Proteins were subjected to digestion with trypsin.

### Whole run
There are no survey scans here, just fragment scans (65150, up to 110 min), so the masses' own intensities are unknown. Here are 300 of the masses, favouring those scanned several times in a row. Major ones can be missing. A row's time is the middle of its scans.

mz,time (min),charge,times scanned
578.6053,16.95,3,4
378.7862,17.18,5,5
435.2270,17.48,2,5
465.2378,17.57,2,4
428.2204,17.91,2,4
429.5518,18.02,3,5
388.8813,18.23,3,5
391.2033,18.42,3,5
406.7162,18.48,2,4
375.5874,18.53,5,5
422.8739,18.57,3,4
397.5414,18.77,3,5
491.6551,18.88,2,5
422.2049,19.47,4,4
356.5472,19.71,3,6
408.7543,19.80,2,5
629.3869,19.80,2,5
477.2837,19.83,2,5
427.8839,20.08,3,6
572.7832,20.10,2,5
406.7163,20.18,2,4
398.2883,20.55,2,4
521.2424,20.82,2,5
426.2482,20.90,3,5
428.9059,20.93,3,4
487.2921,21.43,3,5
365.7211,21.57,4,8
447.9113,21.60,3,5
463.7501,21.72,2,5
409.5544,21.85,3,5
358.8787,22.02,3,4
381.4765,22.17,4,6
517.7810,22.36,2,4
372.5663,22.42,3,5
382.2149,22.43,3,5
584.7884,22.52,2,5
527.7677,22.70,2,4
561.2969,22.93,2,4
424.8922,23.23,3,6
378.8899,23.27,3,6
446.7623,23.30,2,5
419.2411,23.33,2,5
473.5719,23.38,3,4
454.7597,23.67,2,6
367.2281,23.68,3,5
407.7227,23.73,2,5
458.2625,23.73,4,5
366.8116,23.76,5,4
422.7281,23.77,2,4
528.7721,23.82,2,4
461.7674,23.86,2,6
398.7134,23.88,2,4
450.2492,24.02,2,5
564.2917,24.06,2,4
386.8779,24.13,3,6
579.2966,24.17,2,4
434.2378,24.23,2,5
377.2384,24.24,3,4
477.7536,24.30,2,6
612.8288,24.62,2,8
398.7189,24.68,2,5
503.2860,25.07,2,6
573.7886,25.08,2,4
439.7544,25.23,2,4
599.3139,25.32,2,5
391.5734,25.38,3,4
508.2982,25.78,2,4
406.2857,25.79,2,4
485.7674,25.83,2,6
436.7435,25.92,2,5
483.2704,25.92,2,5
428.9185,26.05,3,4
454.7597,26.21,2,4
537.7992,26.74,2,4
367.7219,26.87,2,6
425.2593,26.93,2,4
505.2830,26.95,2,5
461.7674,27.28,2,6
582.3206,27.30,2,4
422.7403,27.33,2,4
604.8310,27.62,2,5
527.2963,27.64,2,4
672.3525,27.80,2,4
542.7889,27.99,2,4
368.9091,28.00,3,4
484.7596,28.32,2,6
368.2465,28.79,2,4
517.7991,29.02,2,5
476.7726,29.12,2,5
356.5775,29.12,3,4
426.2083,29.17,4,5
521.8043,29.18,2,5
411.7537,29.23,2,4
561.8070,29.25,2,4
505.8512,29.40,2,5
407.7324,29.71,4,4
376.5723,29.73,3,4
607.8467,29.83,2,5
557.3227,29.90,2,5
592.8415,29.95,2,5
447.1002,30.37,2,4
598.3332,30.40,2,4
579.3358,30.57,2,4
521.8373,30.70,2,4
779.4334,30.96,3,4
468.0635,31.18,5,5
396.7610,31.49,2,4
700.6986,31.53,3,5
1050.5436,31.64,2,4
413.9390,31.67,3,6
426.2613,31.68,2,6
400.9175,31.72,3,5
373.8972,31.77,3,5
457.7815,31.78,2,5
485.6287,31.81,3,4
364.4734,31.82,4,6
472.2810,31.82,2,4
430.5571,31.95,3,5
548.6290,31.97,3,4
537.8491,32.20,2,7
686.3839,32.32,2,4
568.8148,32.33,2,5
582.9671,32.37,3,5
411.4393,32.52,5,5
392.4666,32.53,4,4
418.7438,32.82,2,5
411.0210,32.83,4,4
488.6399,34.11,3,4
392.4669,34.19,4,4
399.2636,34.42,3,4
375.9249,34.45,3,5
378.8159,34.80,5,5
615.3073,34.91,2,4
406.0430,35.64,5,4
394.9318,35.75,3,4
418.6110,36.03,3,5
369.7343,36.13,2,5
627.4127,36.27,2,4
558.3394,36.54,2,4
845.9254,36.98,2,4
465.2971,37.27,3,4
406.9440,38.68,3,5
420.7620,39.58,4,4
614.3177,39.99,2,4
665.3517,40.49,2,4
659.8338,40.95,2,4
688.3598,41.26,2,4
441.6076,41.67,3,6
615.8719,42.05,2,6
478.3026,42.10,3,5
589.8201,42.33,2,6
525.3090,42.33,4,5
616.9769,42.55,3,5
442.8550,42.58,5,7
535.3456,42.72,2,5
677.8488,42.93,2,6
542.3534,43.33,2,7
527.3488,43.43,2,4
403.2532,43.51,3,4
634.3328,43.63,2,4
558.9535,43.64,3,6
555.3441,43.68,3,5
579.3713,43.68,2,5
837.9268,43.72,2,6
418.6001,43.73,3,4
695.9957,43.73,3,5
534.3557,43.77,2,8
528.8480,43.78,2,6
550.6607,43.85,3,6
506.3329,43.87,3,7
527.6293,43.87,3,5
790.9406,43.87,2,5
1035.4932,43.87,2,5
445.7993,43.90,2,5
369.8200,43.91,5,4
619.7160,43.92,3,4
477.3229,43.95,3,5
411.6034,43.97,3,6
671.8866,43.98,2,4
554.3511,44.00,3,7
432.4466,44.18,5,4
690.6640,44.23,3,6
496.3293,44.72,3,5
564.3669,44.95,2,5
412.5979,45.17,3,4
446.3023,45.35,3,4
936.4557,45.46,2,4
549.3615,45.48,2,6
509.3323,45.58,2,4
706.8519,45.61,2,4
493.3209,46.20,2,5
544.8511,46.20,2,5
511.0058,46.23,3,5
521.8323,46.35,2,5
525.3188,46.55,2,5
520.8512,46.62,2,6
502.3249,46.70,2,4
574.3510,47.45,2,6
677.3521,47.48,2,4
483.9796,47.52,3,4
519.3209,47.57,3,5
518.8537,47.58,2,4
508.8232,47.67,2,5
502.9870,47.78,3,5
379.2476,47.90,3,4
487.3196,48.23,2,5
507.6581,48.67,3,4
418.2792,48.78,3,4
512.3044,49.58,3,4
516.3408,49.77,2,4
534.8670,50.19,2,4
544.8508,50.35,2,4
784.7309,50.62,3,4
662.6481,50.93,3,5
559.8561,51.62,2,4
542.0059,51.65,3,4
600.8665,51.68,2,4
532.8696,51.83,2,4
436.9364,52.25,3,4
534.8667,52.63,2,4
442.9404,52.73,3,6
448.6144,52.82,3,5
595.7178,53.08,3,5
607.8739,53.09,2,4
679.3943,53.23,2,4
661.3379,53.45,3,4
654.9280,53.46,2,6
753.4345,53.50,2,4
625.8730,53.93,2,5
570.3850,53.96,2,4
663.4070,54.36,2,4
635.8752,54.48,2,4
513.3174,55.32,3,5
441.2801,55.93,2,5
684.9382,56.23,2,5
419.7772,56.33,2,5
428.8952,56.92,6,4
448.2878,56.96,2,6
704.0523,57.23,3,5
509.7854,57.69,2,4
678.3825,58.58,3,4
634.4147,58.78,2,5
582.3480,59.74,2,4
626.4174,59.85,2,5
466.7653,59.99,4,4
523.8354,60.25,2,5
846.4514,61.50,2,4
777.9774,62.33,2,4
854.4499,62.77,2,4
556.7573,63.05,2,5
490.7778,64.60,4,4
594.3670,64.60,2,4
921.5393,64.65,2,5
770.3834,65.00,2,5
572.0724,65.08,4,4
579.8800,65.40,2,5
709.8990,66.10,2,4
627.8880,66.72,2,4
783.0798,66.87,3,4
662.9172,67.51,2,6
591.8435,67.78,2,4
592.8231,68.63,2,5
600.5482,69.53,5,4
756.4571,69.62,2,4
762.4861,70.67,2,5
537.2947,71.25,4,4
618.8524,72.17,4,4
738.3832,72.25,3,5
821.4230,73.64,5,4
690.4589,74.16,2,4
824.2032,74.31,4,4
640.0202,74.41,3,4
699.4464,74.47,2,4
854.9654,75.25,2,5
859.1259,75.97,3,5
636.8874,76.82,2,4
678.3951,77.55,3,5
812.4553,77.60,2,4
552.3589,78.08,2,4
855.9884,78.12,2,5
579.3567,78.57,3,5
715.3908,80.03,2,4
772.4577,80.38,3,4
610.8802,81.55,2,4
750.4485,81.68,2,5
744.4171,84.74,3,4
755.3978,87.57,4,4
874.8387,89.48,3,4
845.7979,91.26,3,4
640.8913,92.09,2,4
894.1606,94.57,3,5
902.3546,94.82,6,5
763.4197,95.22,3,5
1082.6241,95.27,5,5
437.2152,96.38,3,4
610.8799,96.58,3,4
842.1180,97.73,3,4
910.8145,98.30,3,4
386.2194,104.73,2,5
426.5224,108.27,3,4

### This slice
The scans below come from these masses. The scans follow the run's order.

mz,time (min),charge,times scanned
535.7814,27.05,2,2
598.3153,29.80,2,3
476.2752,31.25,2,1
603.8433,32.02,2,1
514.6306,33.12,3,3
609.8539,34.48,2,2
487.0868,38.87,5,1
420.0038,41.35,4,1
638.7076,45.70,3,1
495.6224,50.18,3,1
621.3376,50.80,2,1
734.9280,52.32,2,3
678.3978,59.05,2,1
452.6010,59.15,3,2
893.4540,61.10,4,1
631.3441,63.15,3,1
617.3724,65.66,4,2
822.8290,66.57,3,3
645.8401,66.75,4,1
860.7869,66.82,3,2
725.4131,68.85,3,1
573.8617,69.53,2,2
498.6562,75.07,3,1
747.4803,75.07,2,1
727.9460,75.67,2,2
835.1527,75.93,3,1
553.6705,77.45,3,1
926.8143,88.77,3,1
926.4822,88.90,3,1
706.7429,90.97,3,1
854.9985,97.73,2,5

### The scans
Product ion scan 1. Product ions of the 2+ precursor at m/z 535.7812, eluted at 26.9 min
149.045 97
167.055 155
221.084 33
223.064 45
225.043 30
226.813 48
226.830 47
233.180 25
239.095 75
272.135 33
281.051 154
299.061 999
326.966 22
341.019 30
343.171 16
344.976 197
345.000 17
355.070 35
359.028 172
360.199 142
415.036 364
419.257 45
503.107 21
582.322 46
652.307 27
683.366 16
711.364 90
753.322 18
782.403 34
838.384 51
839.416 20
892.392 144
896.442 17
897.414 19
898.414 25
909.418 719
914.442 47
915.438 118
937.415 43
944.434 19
Peak labels:
mz,ion
360.20,y4
652.31,y6
419.26,b1
582.32,b2
711.36,b3
782.40,b4
839.42,b5
896.44,b6
272.14,y3-NH3
343.17,y4-NH3
683.37,a3
Sequence: (+304.21)-NYEAGGR
Match confidence: very likely, 90%
Alternatives: none in contention

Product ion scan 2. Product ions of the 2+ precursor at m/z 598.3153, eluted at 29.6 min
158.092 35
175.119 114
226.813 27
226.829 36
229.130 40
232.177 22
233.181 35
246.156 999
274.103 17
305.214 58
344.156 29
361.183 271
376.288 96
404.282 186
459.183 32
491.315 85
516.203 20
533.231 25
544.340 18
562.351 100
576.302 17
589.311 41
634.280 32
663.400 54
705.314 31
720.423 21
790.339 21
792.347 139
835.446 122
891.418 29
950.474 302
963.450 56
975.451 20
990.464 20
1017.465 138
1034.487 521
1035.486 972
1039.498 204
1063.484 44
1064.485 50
Peak labels:
mz,ion
175.12,y1
246.16,y2
361.18,y3
533.23,y5
634.28,y6
705.31,y7
792.35,y8
404.28,b1
491.32,b2
562.35,b3
663.40,b4
720.42,b5
835.45,b6
950.47,b7
158.09,y1-NH3
229.13,y2-NH3
344.16,y3-NH3
459.18,y4-NH3
516.20,y5-NH3
544.34,b3-H2O
376.29,a1
589.31,prec-H2O++
274.10,int(TGD)
305.21,whole tag
Sequence: (+304.21)-VSATGDDAR
Match confidence: near certain, 99%
Alternatives: none in contention

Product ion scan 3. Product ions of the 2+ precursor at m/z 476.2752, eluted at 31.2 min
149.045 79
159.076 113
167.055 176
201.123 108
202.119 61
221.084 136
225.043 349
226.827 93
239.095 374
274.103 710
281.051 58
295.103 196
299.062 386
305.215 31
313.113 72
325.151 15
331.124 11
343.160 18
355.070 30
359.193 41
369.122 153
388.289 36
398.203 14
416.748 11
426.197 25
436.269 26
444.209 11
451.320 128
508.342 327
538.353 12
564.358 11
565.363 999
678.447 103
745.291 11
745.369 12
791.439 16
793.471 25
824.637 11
Peak labels:
mz,ion
451.32,y1
508.34,y2
565.36,y3
678.45,y4
793.47,y5
159.08,b2
274.10,b3
444.21,b5
416.75,y6-H2O++
426.20,b5-H2O
343.16,int(GDLG)
305.22,whole tag
Sequence: TGDLGGK(+304.21)
Match confidence: near certain, 98%
Alternatives: none in contention

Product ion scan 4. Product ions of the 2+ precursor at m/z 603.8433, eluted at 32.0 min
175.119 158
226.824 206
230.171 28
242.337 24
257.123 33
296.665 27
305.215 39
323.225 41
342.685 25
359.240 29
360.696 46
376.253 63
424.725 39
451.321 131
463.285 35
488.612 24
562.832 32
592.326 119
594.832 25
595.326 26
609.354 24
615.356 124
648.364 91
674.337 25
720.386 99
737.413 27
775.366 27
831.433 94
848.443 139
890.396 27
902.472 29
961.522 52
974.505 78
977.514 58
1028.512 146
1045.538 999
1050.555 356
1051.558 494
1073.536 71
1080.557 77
Peak labels: nothing assigned
Sequence: no peptide assigned

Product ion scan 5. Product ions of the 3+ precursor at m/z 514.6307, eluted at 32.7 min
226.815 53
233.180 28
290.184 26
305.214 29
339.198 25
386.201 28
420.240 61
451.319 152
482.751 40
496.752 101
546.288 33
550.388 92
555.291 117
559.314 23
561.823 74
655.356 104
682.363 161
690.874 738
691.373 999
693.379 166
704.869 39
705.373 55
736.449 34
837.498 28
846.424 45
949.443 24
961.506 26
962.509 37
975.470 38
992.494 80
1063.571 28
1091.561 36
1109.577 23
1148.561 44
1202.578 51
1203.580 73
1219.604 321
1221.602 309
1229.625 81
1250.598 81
Peak labels:
mz,ion
451.32,y1
550.39,y2
736.45,y4
837.50,y5
561.82,y7++
420.24,b1
992.49,b6
496.75,b6++
1091.56,b7
546.29,b7++
559.31,b2-NH3
846.42,b5-NH3
975.47,b6-NH3
1063.57,a7
305.21,whole tag
Sequence: (+304.21)-DRETGEVK(+304.21)
Match confidence: near certain, 99%
Alternatives: none in contention

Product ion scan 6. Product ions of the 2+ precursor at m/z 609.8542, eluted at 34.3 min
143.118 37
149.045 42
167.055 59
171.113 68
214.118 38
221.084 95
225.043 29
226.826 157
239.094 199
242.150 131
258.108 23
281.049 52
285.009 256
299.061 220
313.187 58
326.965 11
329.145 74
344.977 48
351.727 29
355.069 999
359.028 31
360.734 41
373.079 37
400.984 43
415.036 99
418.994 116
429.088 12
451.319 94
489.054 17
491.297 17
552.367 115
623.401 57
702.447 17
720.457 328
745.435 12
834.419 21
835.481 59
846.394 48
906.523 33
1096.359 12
Peak labels:
mz,ion
451.32,y1
552.37,y2
623.40,y3
720.46,y4
835.48,y5
906.52,y6
171.11,b2
242.15,b3
313.19,b4
702.45,y4-H2O
143.12,a2
214.12,int(AAA)
258.11,int(AAD)
329.15,int(AAAD)
Sequence: AVAAADPATK(+304.21)
Match confidence: near certain, 99%
Alternatives: none in contention

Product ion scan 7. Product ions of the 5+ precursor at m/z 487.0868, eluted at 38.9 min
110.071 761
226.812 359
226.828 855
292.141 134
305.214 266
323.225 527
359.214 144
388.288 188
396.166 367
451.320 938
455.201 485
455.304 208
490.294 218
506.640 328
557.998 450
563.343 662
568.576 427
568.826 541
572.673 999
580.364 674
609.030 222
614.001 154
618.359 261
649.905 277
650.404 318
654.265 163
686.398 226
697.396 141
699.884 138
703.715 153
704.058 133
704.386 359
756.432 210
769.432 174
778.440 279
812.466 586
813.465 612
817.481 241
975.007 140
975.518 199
Peak labels: nothing assigned
Sequence: no confident match

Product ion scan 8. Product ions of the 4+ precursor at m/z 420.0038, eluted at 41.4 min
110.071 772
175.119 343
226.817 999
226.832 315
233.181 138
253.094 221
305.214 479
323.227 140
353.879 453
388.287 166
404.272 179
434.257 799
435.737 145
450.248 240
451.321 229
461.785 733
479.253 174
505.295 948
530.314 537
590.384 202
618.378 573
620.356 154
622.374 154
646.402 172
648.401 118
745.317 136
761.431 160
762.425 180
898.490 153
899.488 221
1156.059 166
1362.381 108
Peak labels:
mz,ion
175.12,y1
404.27,y4++
461.79,y5++
530.31,y6++
353.88,y6+++
622.37,y8++
434.26,b1
505.30,b2
618.38,b3
435.74,b5++
479.25,b6++
590.38,a3
253.09,int(HD)
110.07,imm H
305.21,whole tag
Sequence: (+304.21)-EALHDSLK(+304.21)R
Match confidence: near certain, 99%
Alternatives: none in contention

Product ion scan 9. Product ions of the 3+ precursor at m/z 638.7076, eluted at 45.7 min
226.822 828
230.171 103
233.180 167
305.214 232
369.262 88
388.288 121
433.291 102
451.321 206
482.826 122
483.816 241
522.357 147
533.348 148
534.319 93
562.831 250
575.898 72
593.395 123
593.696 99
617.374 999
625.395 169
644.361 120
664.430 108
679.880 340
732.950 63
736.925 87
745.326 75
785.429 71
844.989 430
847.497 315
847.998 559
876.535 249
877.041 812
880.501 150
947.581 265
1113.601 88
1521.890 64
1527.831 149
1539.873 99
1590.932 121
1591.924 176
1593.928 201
Peak labels:
mz,ion
369.26,b1++
433.29,b3++
482.83,b4++
533.35,b5++
732.95,b9++
785.43,y8-CH4SO
1113.60,y12-CH4SO
1593.93,b10-H2O
617.37,prec-CH4SO+++
305.21,whole tag
Sequence: (+304.21)-K(+304.21)GAVTIATNM(+15.99)AGR
Match confidence: very likely, 90%
Alternatives: none in contention
Probably co-isolated: (+304.21)-SAAK(+304.21)PSVAAAK(+304.21), 3+, precursor 638.40. Ions: y1 451.32, y2 522.36, b3 534.32, y3 593.40, y4 664.43, y7 947.58

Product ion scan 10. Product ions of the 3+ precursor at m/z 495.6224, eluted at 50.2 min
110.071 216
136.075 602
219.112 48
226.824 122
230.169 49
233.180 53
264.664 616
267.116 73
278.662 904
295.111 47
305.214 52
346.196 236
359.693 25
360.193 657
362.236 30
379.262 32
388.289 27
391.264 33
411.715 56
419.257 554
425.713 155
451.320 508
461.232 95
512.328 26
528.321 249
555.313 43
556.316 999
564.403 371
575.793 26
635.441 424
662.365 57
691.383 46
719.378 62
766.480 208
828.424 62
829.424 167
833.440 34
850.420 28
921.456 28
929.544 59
Peak labels:
mz,ion
451.32,y1
564.40,y2
635.44,y3
766.48,y4
929.54,y5
362.24,b1
419.26,b2
556.32,b3
278.66,b3++
719.38,b4
360.19,b4++
850.42,b5
425.71,b5++
921.46,b6
461.23,b6++
391.26,a2
528.32,a3
691.38,a4
267.12,int(YM-CO)
295.11,int(YM)
110.07,imm H
136.08,imm Y
305.21,whole tag
Sequence: (+304.21)-GGHYMALK(+304.21)
Match confidence: near certain, 99%
Alternatives: none in contention

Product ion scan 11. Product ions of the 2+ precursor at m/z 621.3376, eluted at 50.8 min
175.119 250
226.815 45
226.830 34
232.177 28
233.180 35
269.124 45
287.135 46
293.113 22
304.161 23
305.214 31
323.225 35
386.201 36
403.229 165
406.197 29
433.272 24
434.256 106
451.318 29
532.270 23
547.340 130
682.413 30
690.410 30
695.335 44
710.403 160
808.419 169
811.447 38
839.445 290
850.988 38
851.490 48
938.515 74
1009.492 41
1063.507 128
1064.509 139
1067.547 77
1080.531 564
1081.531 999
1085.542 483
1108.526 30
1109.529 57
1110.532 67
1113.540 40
Peak labels:
mz,ion
175.12,y1
304.16,y2
403.23,y3
532.27,y4
695.34,y5
808.42,y6
434.26,b1
547.34,b2
710.40,b3
839.45,b4
938.52,b5
1067.55,b6
287.14,y2-NH3
386.20,y3-NH3
682.41,a3
811.45,a4
406.20,int(LYE)
305.21,whole tag
Sequence: (+304.21)-ELYEVER
Match confidence: near certain, 99%
Alternatives: none in contention

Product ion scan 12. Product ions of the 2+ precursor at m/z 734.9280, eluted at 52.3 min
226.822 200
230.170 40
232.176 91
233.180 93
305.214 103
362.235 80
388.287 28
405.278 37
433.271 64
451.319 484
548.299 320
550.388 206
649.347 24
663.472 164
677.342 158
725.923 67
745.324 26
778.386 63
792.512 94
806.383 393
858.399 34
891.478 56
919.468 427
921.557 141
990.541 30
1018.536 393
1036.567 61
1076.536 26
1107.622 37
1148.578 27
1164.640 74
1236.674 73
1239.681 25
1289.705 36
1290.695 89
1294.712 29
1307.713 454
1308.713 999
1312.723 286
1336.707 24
Peak labels:
mz,ion
451.32,y1
550.39,y2
663.47,y3
792.51,y4
921.56,y5
1107.62,y7
362.24,b1
433.27,b2
548.30,b3
677.34,b4
806.38,b5
919.47,b6
1018.54,b7
405.28,a2
649.35,a4
778.39,a5
891.48,a6
990.54,a7
725.92,prec-H2O++
305.21,whole tag
Sequence: (+304.21)-GADEELVK(+304.21)
Match confidence: near certain, 99%
Alternatives: none in contention

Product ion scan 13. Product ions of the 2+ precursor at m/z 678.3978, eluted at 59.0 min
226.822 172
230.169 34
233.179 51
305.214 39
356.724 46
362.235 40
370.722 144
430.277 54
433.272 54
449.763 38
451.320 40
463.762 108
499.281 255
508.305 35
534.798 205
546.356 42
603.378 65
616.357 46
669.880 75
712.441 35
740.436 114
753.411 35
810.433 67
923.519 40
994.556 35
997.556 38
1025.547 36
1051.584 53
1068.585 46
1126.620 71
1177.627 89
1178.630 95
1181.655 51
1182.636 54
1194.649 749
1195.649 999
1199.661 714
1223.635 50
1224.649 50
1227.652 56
Peak labels:
mz,ion
430.28,y4
616.36,y5
753.41,y6
810.43,y7
923.52,y8
994.56,y9
362.24,b1
433.27,b2
546.36,b3
603.38,b4
740.44,b5
370.72,b5++
463.76,b6++
997.56,b7
499.28,b7++
1068.59,b8
534.80,b8++
712.44,a5
669.88,prec-NH3++
305.21,whole tag
Sequence: (+304.21)-GALGHWAAIR
Match confidence: near certain, 99%
Alternatives: none in contention

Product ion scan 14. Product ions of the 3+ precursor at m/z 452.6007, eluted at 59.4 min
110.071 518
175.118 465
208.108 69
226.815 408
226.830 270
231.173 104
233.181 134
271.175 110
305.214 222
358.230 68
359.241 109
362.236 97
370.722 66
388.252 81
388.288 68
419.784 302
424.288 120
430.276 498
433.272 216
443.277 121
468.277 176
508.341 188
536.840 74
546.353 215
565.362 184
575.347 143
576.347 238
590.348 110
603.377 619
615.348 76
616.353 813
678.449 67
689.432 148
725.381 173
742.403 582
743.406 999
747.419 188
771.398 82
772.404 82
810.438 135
Same neutral mass as scan 13, in a different charge state and at about the same time. Shared peaks include that scan's b1, b2, b3, b4, b5++, y4, y5 and y7.
Peak labels:
mz,ion
175.12,y1
359.24,y3
430.28,y4
616.35,y5
810.44,y7
362.24,b1
433.27,b2
546.35,b3
603.38,b4
370.72,b5++
271.18,y2-NH3
110.07,imm H
305.21,whole tag
Sequence: (+304.21)-GALGHWAAIR
Match confidence: near certain, 99%
Alternatives: none in contention

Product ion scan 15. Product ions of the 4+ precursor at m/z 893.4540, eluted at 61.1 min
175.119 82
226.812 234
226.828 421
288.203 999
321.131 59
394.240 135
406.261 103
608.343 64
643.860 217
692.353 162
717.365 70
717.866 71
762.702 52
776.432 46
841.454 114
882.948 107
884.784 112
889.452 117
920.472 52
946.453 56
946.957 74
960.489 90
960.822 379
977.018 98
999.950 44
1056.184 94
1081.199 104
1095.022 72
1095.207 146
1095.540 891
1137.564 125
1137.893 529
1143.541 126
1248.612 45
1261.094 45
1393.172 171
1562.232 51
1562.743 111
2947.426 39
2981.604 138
Peak labels:
mz,ion
175.12,y1
288.20,y2
692.35,y6
920.47,y8
717.37,y12++
406.26,b1
394.24,b4++
608.34,b8++
643.86,b9++
776.43,b12++
960.49,b24+++
1095.21,b28+++
717.87,y12++ M+1
Sequence: (+304.21)-TPQRPPAYAPPAEAAEGEERLDLDTSTDIR
Match confidence: very likely, 90%
Alternatives: none in contention

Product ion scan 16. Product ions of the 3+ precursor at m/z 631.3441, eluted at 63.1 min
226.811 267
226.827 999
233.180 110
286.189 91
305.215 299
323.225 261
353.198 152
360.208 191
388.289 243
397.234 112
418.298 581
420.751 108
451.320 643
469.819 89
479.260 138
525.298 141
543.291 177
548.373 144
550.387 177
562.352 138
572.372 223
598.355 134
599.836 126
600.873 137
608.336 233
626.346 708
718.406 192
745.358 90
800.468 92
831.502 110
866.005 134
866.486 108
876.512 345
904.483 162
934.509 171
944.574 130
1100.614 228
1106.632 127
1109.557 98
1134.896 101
Peak labels: nothing assigned
Sequence: unidentified

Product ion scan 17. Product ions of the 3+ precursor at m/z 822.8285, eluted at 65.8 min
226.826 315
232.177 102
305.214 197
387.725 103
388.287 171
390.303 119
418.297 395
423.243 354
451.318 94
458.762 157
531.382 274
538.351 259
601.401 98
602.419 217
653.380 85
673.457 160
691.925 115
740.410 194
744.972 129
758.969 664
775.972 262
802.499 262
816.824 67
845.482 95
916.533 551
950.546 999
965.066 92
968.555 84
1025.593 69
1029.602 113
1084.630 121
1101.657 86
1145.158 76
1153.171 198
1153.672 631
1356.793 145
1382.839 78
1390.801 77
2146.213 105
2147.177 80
Peak labels:
mz,ion
451.32,y1
538.35,y2
653.38,y3
740.41,y4
950.55,y6
1382.84,y7
691.93,y7++
775.97,y9++
968.56,y13++
418.30,b1
531.38,b2
602.42,b3
673.46,b4
802.50,b5
916.53,b6
1084.63,b8
758.97,b9++
965.07,b13++
390.30,a1
816.82,prec-H2O+++
601.40,int(PAK(+304.21))
305.21,whole tag
Sequence: (+304.21)-LIAAENPAK(+304.21)PLSDSK(+304.21)
Match confidence: near certain, 99%
Alternatives: none in contention

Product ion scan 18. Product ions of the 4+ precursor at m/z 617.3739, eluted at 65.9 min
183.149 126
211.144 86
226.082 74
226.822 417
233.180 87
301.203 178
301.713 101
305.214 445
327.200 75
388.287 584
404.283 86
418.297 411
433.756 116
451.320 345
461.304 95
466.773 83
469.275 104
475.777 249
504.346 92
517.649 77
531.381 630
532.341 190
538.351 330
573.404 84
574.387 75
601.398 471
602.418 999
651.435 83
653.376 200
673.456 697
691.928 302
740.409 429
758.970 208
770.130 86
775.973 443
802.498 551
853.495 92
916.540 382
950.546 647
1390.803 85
The same neutral mass as scan 17, at another charge and at about the same time. The peaks in common include scan 17's b9++, y1, y2, y3, y4, y6, y7++ and y9++.
Peak labels:
mz,ion
451.32,y1
538.35,y2
653.38,y3
740.41,y4
853.50,y5
950.55,y6
475.78,y6++
691.93,y7++
775.97,y9++
517.65,y9+++
418.30,b1
531.38,b2
602.42,b3
673.46,b4
802.50,b5
916.54,b6
758.97,b9++
466.77,y6-H2O++
183.15,int(PL-CO)
211.14,int(PL)
504.35,int(AK(+304.21))
601.40,int(PAK(+304.21))
305.21,whole tag
Sequence: (+304.21)-LIAAENPAK(+304.21)PLSDSK(+304.21)
Match confidence: near certain, 99%
Alternatives: none in contention

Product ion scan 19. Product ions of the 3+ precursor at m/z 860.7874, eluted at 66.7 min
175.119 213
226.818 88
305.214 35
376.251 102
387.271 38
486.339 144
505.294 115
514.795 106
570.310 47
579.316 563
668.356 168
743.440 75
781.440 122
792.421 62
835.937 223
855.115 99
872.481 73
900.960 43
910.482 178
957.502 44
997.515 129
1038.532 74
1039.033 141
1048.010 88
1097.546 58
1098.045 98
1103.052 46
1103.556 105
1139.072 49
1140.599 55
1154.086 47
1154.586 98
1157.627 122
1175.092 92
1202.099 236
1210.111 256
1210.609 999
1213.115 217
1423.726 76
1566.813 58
Peak labels:
mz,ion
175.12,y1
387.27,y3
486.34,y4
743.44,y6
872.48,y7
514.80,y8++
1157.63,y9
579.32,y9++
792.42,y13++
835.94,y14++
1038.53,y17++
1103.05,y18++
376.25,b1
505.29,b2
668.36,b3
781.44,b4
910.48,b5
997.52,b6
1423.73,b10
1048.01,b15++
1097.55,b16++
1154.09,b17++
1140.60,y9-NH3
570.31,y9-H2O++
1566.81,y13-NH3
855.12,prec-NH3+++
305.21,whole tag
1039.03,y17++ M+1
1098.05,b16++ M+1
1103.56,y18++ M+1
1154.59,b17++ M+1
Sequence: (+304.21)-AEYLESPTIDEREQEVLVR
Match confidence: near certain, 99%
Alternatives: none in contention

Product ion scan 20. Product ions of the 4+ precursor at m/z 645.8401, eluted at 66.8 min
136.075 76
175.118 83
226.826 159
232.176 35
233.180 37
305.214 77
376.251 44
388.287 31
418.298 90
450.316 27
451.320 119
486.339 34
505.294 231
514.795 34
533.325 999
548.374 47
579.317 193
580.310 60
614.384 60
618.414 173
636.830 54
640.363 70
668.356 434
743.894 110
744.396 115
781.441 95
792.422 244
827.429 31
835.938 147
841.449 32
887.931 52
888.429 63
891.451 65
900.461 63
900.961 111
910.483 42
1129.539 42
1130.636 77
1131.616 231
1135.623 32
The same neutral mass as scan 19, at another charge and at about the same time. The peaks in common include that scan's b4, b5, y1, y4, y8++, y9++, y13++ and y14++.
Peak labels:
mz,ion
175.12,y1
486.34,y4
514.80,y8++
579.32,y9++
636.83,y10++
743.89,y12++
792.42,y13++
835.94,y14++
900.46,y15++
376.25,b1
505.29,b2
668.36,b3
781.44,b4
910.48,b5
827.43,y14-NH3++
891.45,y15-H2O++
640.36,a3
136.08,imm Y
305.21,whole tag
744.40,y12++ M+1
900.96,y15++ M+1
Sequence: (+304.21)-AEYLESPTIDEREQEVLVR
Match confidence: near certain, 99%
Alternatives: none in contention

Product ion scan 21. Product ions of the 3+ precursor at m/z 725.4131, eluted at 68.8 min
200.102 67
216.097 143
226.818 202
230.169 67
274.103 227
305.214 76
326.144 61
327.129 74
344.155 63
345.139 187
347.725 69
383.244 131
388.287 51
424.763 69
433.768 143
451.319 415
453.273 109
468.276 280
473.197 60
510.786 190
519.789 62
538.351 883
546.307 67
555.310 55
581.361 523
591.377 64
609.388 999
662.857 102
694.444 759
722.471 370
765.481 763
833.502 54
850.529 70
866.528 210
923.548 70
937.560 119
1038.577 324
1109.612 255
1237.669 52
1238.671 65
Peak labels:
mz,ion
451.32,y1
538.35,y2
609.39,y3
722.47,y4
850.53,y5
937.56,y6
468.28,b1
581.36,b2
694.44,b3
765.48,b4
866.53,b5
923.55,b6
1038.58,b7
1109.61,b8
1237.67,b9
591.38,y3-H2O
833.50,y5-NH3
200.10,int(AQ)
216.10,int(QS)
274.10,int(TGD)
326.14,int(QSQ-H2O)
344.16,int(QSQ)
345.14,int(ATGD)
305.21,whole tag
1238.67,b9 M+1
Sequence: (+304.21)-YILATGDAQSQLASK(+304.21)
Match confidence: near certain, 99%
Alternatives: none in contention

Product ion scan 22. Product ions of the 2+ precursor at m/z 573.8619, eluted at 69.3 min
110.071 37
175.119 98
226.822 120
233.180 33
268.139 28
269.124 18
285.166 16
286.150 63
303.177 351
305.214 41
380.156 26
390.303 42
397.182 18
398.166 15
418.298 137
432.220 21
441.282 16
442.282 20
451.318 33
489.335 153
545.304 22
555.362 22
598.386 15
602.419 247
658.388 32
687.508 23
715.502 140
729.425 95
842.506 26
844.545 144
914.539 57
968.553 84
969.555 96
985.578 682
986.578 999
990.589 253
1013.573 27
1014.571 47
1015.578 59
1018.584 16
Peak labels:
mz,ion
175.12,y1
303.18,y2
432.22,y3
545.30,y4
658.39,y5
729.43,y6
418.30,b1
489.34,b2
602.42,b3
715.50,b4
844.55,b5
285.17,y2-H2O
286.15,y2-NH3
390.30,a1
687.51,a4
305.21,whole tag
Sequence: (+304.21)-LALLEQR
Match confidence: near certain, 99%
Alternatives: none in contention

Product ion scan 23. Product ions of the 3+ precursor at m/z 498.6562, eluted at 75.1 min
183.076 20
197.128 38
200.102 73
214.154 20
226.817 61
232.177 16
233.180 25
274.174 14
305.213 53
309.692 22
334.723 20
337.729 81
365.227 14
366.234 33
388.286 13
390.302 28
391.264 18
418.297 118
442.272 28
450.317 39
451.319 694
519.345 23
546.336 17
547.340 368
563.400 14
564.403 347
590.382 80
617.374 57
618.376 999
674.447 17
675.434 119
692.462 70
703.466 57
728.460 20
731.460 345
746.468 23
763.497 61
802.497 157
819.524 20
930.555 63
Peak labels:
mz,ion
451.32,y1
564.40,y2
692.46,y3
763.50,y4
418.30,b1
547.34,b2
618.38,b3
731.46,b4
802.50,b5
930.56,b6
674.45,y3-H2O
675.43,y3-NH3
746.47,y4-NH3
390.30,a1
519.35,a2
590.38,a3
703.47,a4
200.10,int(AQ)
305.21,whole tag
Sequence: (+304.21)-LEAIAQIK(+304.21)
Match confidence: near certain, 99%
Alternatives: none in contention

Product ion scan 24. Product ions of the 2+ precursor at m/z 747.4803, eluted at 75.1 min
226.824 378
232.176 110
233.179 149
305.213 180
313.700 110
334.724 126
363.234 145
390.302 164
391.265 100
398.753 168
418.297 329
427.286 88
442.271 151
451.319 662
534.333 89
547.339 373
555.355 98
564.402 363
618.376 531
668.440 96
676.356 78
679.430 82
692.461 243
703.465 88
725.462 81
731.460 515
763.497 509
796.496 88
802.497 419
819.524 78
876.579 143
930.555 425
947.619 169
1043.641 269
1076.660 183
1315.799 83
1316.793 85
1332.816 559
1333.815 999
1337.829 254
Same neutral mass as scan 23, in a different charge state and at about the same time. Shared peaks include that scan's b3, b4, b5, b6, y1, y2, y3 and y4.
Peak labels:
mz,ion
451.32,y1
564.40,y2
692.46,y3
763.50,y4
876.58,y5
947.62,y6
1076.66,y7
418.30,b1
547.34,b2
618.38,b3
731.46,b4
802.50,b5
930.56,b6
1043.64,b7
390.30,a1
703.47,a4
305.21,whole tag
Sequence: (+304.21)-LEAIAQIK(+304.21)
Match confidence: near certain, 99%
Alternatives: none in contention

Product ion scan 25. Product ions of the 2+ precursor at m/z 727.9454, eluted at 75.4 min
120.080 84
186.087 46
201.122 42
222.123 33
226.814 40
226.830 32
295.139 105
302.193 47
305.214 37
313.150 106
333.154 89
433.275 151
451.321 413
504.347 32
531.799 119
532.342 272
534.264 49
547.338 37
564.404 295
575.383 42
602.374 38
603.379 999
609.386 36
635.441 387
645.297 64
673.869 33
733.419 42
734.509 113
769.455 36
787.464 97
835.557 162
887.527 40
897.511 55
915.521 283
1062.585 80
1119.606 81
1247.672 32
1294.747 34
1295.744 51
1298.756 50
Peak labels:
mz,ion
451.32,y1
609.39,y3
547.34,b2
733.42,b3
305.21,whole tag
Sequence: (+304.21)-ELWLTGK(+304.21)
Match confidence: very likely, 90%
Alternatives: none in contention
Probably co-isolated: (+304.21)-QVAPSQFGQVTVALK(+304.21), 3+, precursor 727.77. Ions: b2 532.34, y2 564.40, b3 603.38, y3 635.44, y4 734.51, b5 787.46, y5 835.56, b6 915.52, b7 1062.59, b8 1119.61, b9 1247.67

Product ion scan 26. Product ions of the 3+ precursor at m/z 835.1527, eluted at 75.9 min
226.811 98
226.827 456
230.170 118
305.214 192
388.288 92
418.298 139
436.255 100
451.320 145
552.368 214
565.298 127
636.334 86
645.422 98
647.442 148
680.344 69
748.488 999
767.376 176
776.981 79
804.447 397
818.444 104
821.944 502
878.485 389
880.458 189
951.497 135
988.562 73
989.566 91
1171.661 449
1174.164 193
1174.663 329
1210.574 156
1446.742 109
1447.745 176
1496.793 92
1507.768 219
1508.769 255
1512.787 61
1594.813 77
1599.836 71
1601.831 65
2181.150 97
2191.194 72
Peak labels:
mz,ion
451.32,y1
552.37,y2
748.49,y4
647.44,y6++
776.98,y9++
436.26,b1
565.30,b2
636.33,b3
767.38,b4
880.46,b5
951.50,b6
1210.57,b9
821.94,b10++
878.49,b11++
305.21,whole tag
Sequence: (+304.21)-MEAMLAGSDK(+304.21)IPVTK(+304.21)
Match confidence: near certain, 99%
Alternatives: none in contention

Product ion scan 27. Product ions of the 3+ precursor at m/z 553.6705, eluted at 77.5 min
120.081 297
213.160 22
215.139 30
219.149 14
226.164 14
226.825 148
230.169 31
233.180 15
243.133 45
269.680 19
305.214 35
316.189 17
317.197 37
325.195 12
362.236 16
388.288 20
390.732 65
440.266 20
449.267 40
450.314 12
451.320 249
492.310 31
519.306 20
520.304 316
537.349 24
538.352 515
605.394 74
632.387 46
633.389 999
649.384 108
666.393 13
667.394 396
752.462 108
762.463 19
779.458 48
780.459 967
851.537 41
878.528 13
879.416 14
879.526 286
Peak labels:
mz,ion
451.32,y1
226.16,y1++
538.35,y2
269.68,y2++
667.39,y3
649.38,y9++
362.24,b1
449.27,b2
520.30,b3
633.39,b4
780.46,b5
879.53,b6
325.20,y3-H2O++
762.46,y4-H2O
492.31,a3
605.39,a4
752.46,a5
213.16,int(VI)
215.14,int(IE-CO)
243.13,int(IE)
120.08,imm F
305.21,whole tag
Sequence: (+304.21)-GSALFVIESK(+304.21)
Match confidence: near certain, 99%
Alternatives: none in contention

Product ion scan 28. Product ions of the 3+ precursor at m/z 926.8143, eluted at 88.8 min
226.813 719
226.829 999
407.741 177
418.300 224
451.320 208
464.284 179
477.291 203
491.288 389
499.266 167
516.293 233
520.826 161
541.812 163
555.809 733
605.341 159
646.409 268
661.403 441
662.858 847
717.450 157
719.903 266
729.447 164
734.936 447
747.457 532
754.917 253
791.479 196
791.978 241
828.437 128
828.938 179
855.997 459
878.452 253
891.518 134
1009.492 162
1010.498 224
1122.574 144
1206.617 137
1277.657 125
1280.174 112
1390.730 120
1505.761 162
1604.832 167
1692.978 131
Peak labels:
mz,ion
516.29,y4
878.45,y8
1009.49,y9
1122.57,y10
418.30,b1
646.41,b3
747.46,b4
491.29,b6++
555.81,b7++
605.34,b8++
662.86,b9++
754.92,b11++
828.44,b12++
499.27,y4-NH3
729.45,b4-H2O
828.94,b12++ M+1
1010.50,y9 M+1
Sequence: (+304.21)-IVETPHEVDLAM(+15.99)IMGTGFPPFR with an M+1 precursor
Match confidence: near certain, 99%
Alternatives: none in contention

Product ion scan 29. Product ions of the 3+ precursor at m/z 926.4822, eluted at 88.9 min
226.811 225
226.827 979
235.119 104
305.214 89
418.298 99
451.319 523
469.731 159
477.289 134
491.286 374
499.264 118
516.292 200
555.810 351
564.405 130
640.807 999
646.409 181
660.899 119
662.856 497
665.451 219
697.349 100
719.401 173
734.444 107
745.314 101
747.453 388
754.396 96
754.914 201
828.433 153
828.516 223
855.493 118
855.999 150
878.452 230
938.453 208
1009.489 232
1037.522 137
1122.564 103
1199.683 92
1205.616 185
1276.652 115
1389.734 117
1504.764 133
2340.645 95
Peak labels:
mz,ion
516.29,y4
878.45,y8
1009.49,y9
1122.56,y10
418.30,b1
646.41,b3
747.45,b4
491.29,b6++
555.81,b7++
662.86,b9++
719.40,b10++
754.91,b11++
828.43,b12++
499.26,y4-NH3
1205.62,y11-CH4SO
1276.65,y12-CH4SO
1389.73,y13-CH4SO
1504.76,y14-CH4SO
305.21,whole tag
Sequence: (+304.21)-IVETPHEVDLAM(+15.99)IMGTGFPPFR
Match confidence: near certain, 99%
Alternatives: none in contention

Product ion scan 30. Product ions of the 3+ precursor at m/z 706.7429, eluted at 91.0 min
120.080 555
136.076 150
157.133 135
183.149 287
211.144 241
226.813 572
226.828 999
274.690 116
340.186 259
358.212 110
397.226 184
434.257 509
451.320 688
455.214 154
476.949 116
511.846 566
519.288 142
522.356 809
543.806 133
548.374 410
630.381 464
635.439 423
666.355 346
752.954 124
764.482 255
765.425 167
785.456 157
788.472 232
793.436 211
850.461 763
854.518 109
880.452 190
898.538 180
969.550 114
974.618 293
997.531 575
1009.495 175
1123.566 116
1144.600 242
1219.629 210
Peak labels:
mz,ion
451.32,y1
522.36,y2
635.44,y3
764.48,y4
974.62,y6
434.26,b1
630.38,b3
793.44,b4
850.46,b5
997.53,b6
1144.60,b7
785.46,y11-H2O++
183.15,int(PL-CO)
211.14,int(PL)
340.19,int(PLE)
358.21,int(FPL)
120.08,imm F
136.08,imm Y
Sequence: (+304.21)-EPVYGFFPLEIAK(+304.21)
Match confidence: near certain, 99%
Alternatives: none in contention

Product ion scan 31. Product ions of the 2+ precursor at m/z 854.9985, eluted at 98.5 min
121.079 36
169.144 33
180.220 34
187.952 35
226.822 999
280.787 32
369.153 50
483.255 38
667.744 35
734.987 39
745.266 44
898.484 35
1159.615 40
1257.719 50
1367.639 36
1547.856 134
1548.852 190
Peak labels: nothing assigned
Sequence: unknown

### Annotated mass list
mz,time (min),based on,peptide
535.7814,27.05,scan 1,(+304.21)-NYEAGGR
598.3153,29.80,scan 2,(+304.21)-VSATGDDAR
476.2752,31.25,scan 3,TGDLGGK(+304.21)
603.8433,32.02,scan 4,unassigned
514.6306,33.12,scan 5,(+304.21)-DRETGEVK(+304.21)
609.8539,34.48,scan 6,AVAAADPATK(+304.21)
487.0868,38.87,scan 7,unassigned
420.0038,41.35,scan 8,(+304.21)-EALHDSLK(+304.21)R
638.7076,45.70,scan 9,(+304.21)-K(+304.21)GAVTIATNM(+15.99)AGR
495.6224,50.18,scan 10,(+304.21)-GGHYMALK(+304.21)
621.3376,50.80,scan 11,(+304.21)-ELYEVER
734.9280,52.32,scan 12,(+304.21)-GADEELVK(+304.21)
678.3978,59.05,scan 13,(+304.21)-GALGHWAAIR
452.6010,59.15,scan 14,(+304.21)-GALGHWAAIR
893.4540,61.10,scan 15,(+304.21)-TPQRPPAYAPPAEAAEGEERLDLDTSTDIR
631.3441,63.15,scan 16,unassigned
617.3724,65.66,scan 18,(+304.21)-LIAAENPAK(+304.21)PLSDSK(+304.21)
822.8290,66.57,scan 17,(+304.21)-LIAAENPAK(+304.21)PLSDSK(+304.21)
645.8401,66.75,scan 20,(+304.21)-AEYLESPTIDEREQEVLVR
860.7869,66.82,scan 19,(+304.21)-AEYLESPTIDEREQEVLVR
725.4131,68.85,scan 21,(+304.21)-YILATGDAQSQLASK(+304.21)
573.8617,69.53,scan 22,(+304.21)-LALLEQR
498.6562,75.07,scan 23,(+304.21)-LEAIAQIK(+304.21)
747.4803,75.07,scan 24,(+304.21)-LEAIAQIK(+304.21)
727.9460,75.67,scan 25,(+304.21)-ELWLTGK(+304.21)
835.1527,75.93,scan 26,(+304.21)-MEAMLAGSDK(+304.21)IPVTK(+304.21)
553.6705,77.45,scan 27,(+304.21)-GSALFVIESK(+304.21)
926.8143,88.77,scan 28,(+304.21)-IVETPHEVDLAM(+15.99)IMGTGFPPFR with an M+1 precursor
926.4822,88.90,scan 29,(+304.21)-IVETPHEVDLAM(+15.99)IMGTGFPPFR
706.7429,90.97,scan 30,(+304.21)-EPVYGFFPLEIAK(+304.21)
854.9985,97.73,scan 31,unassigned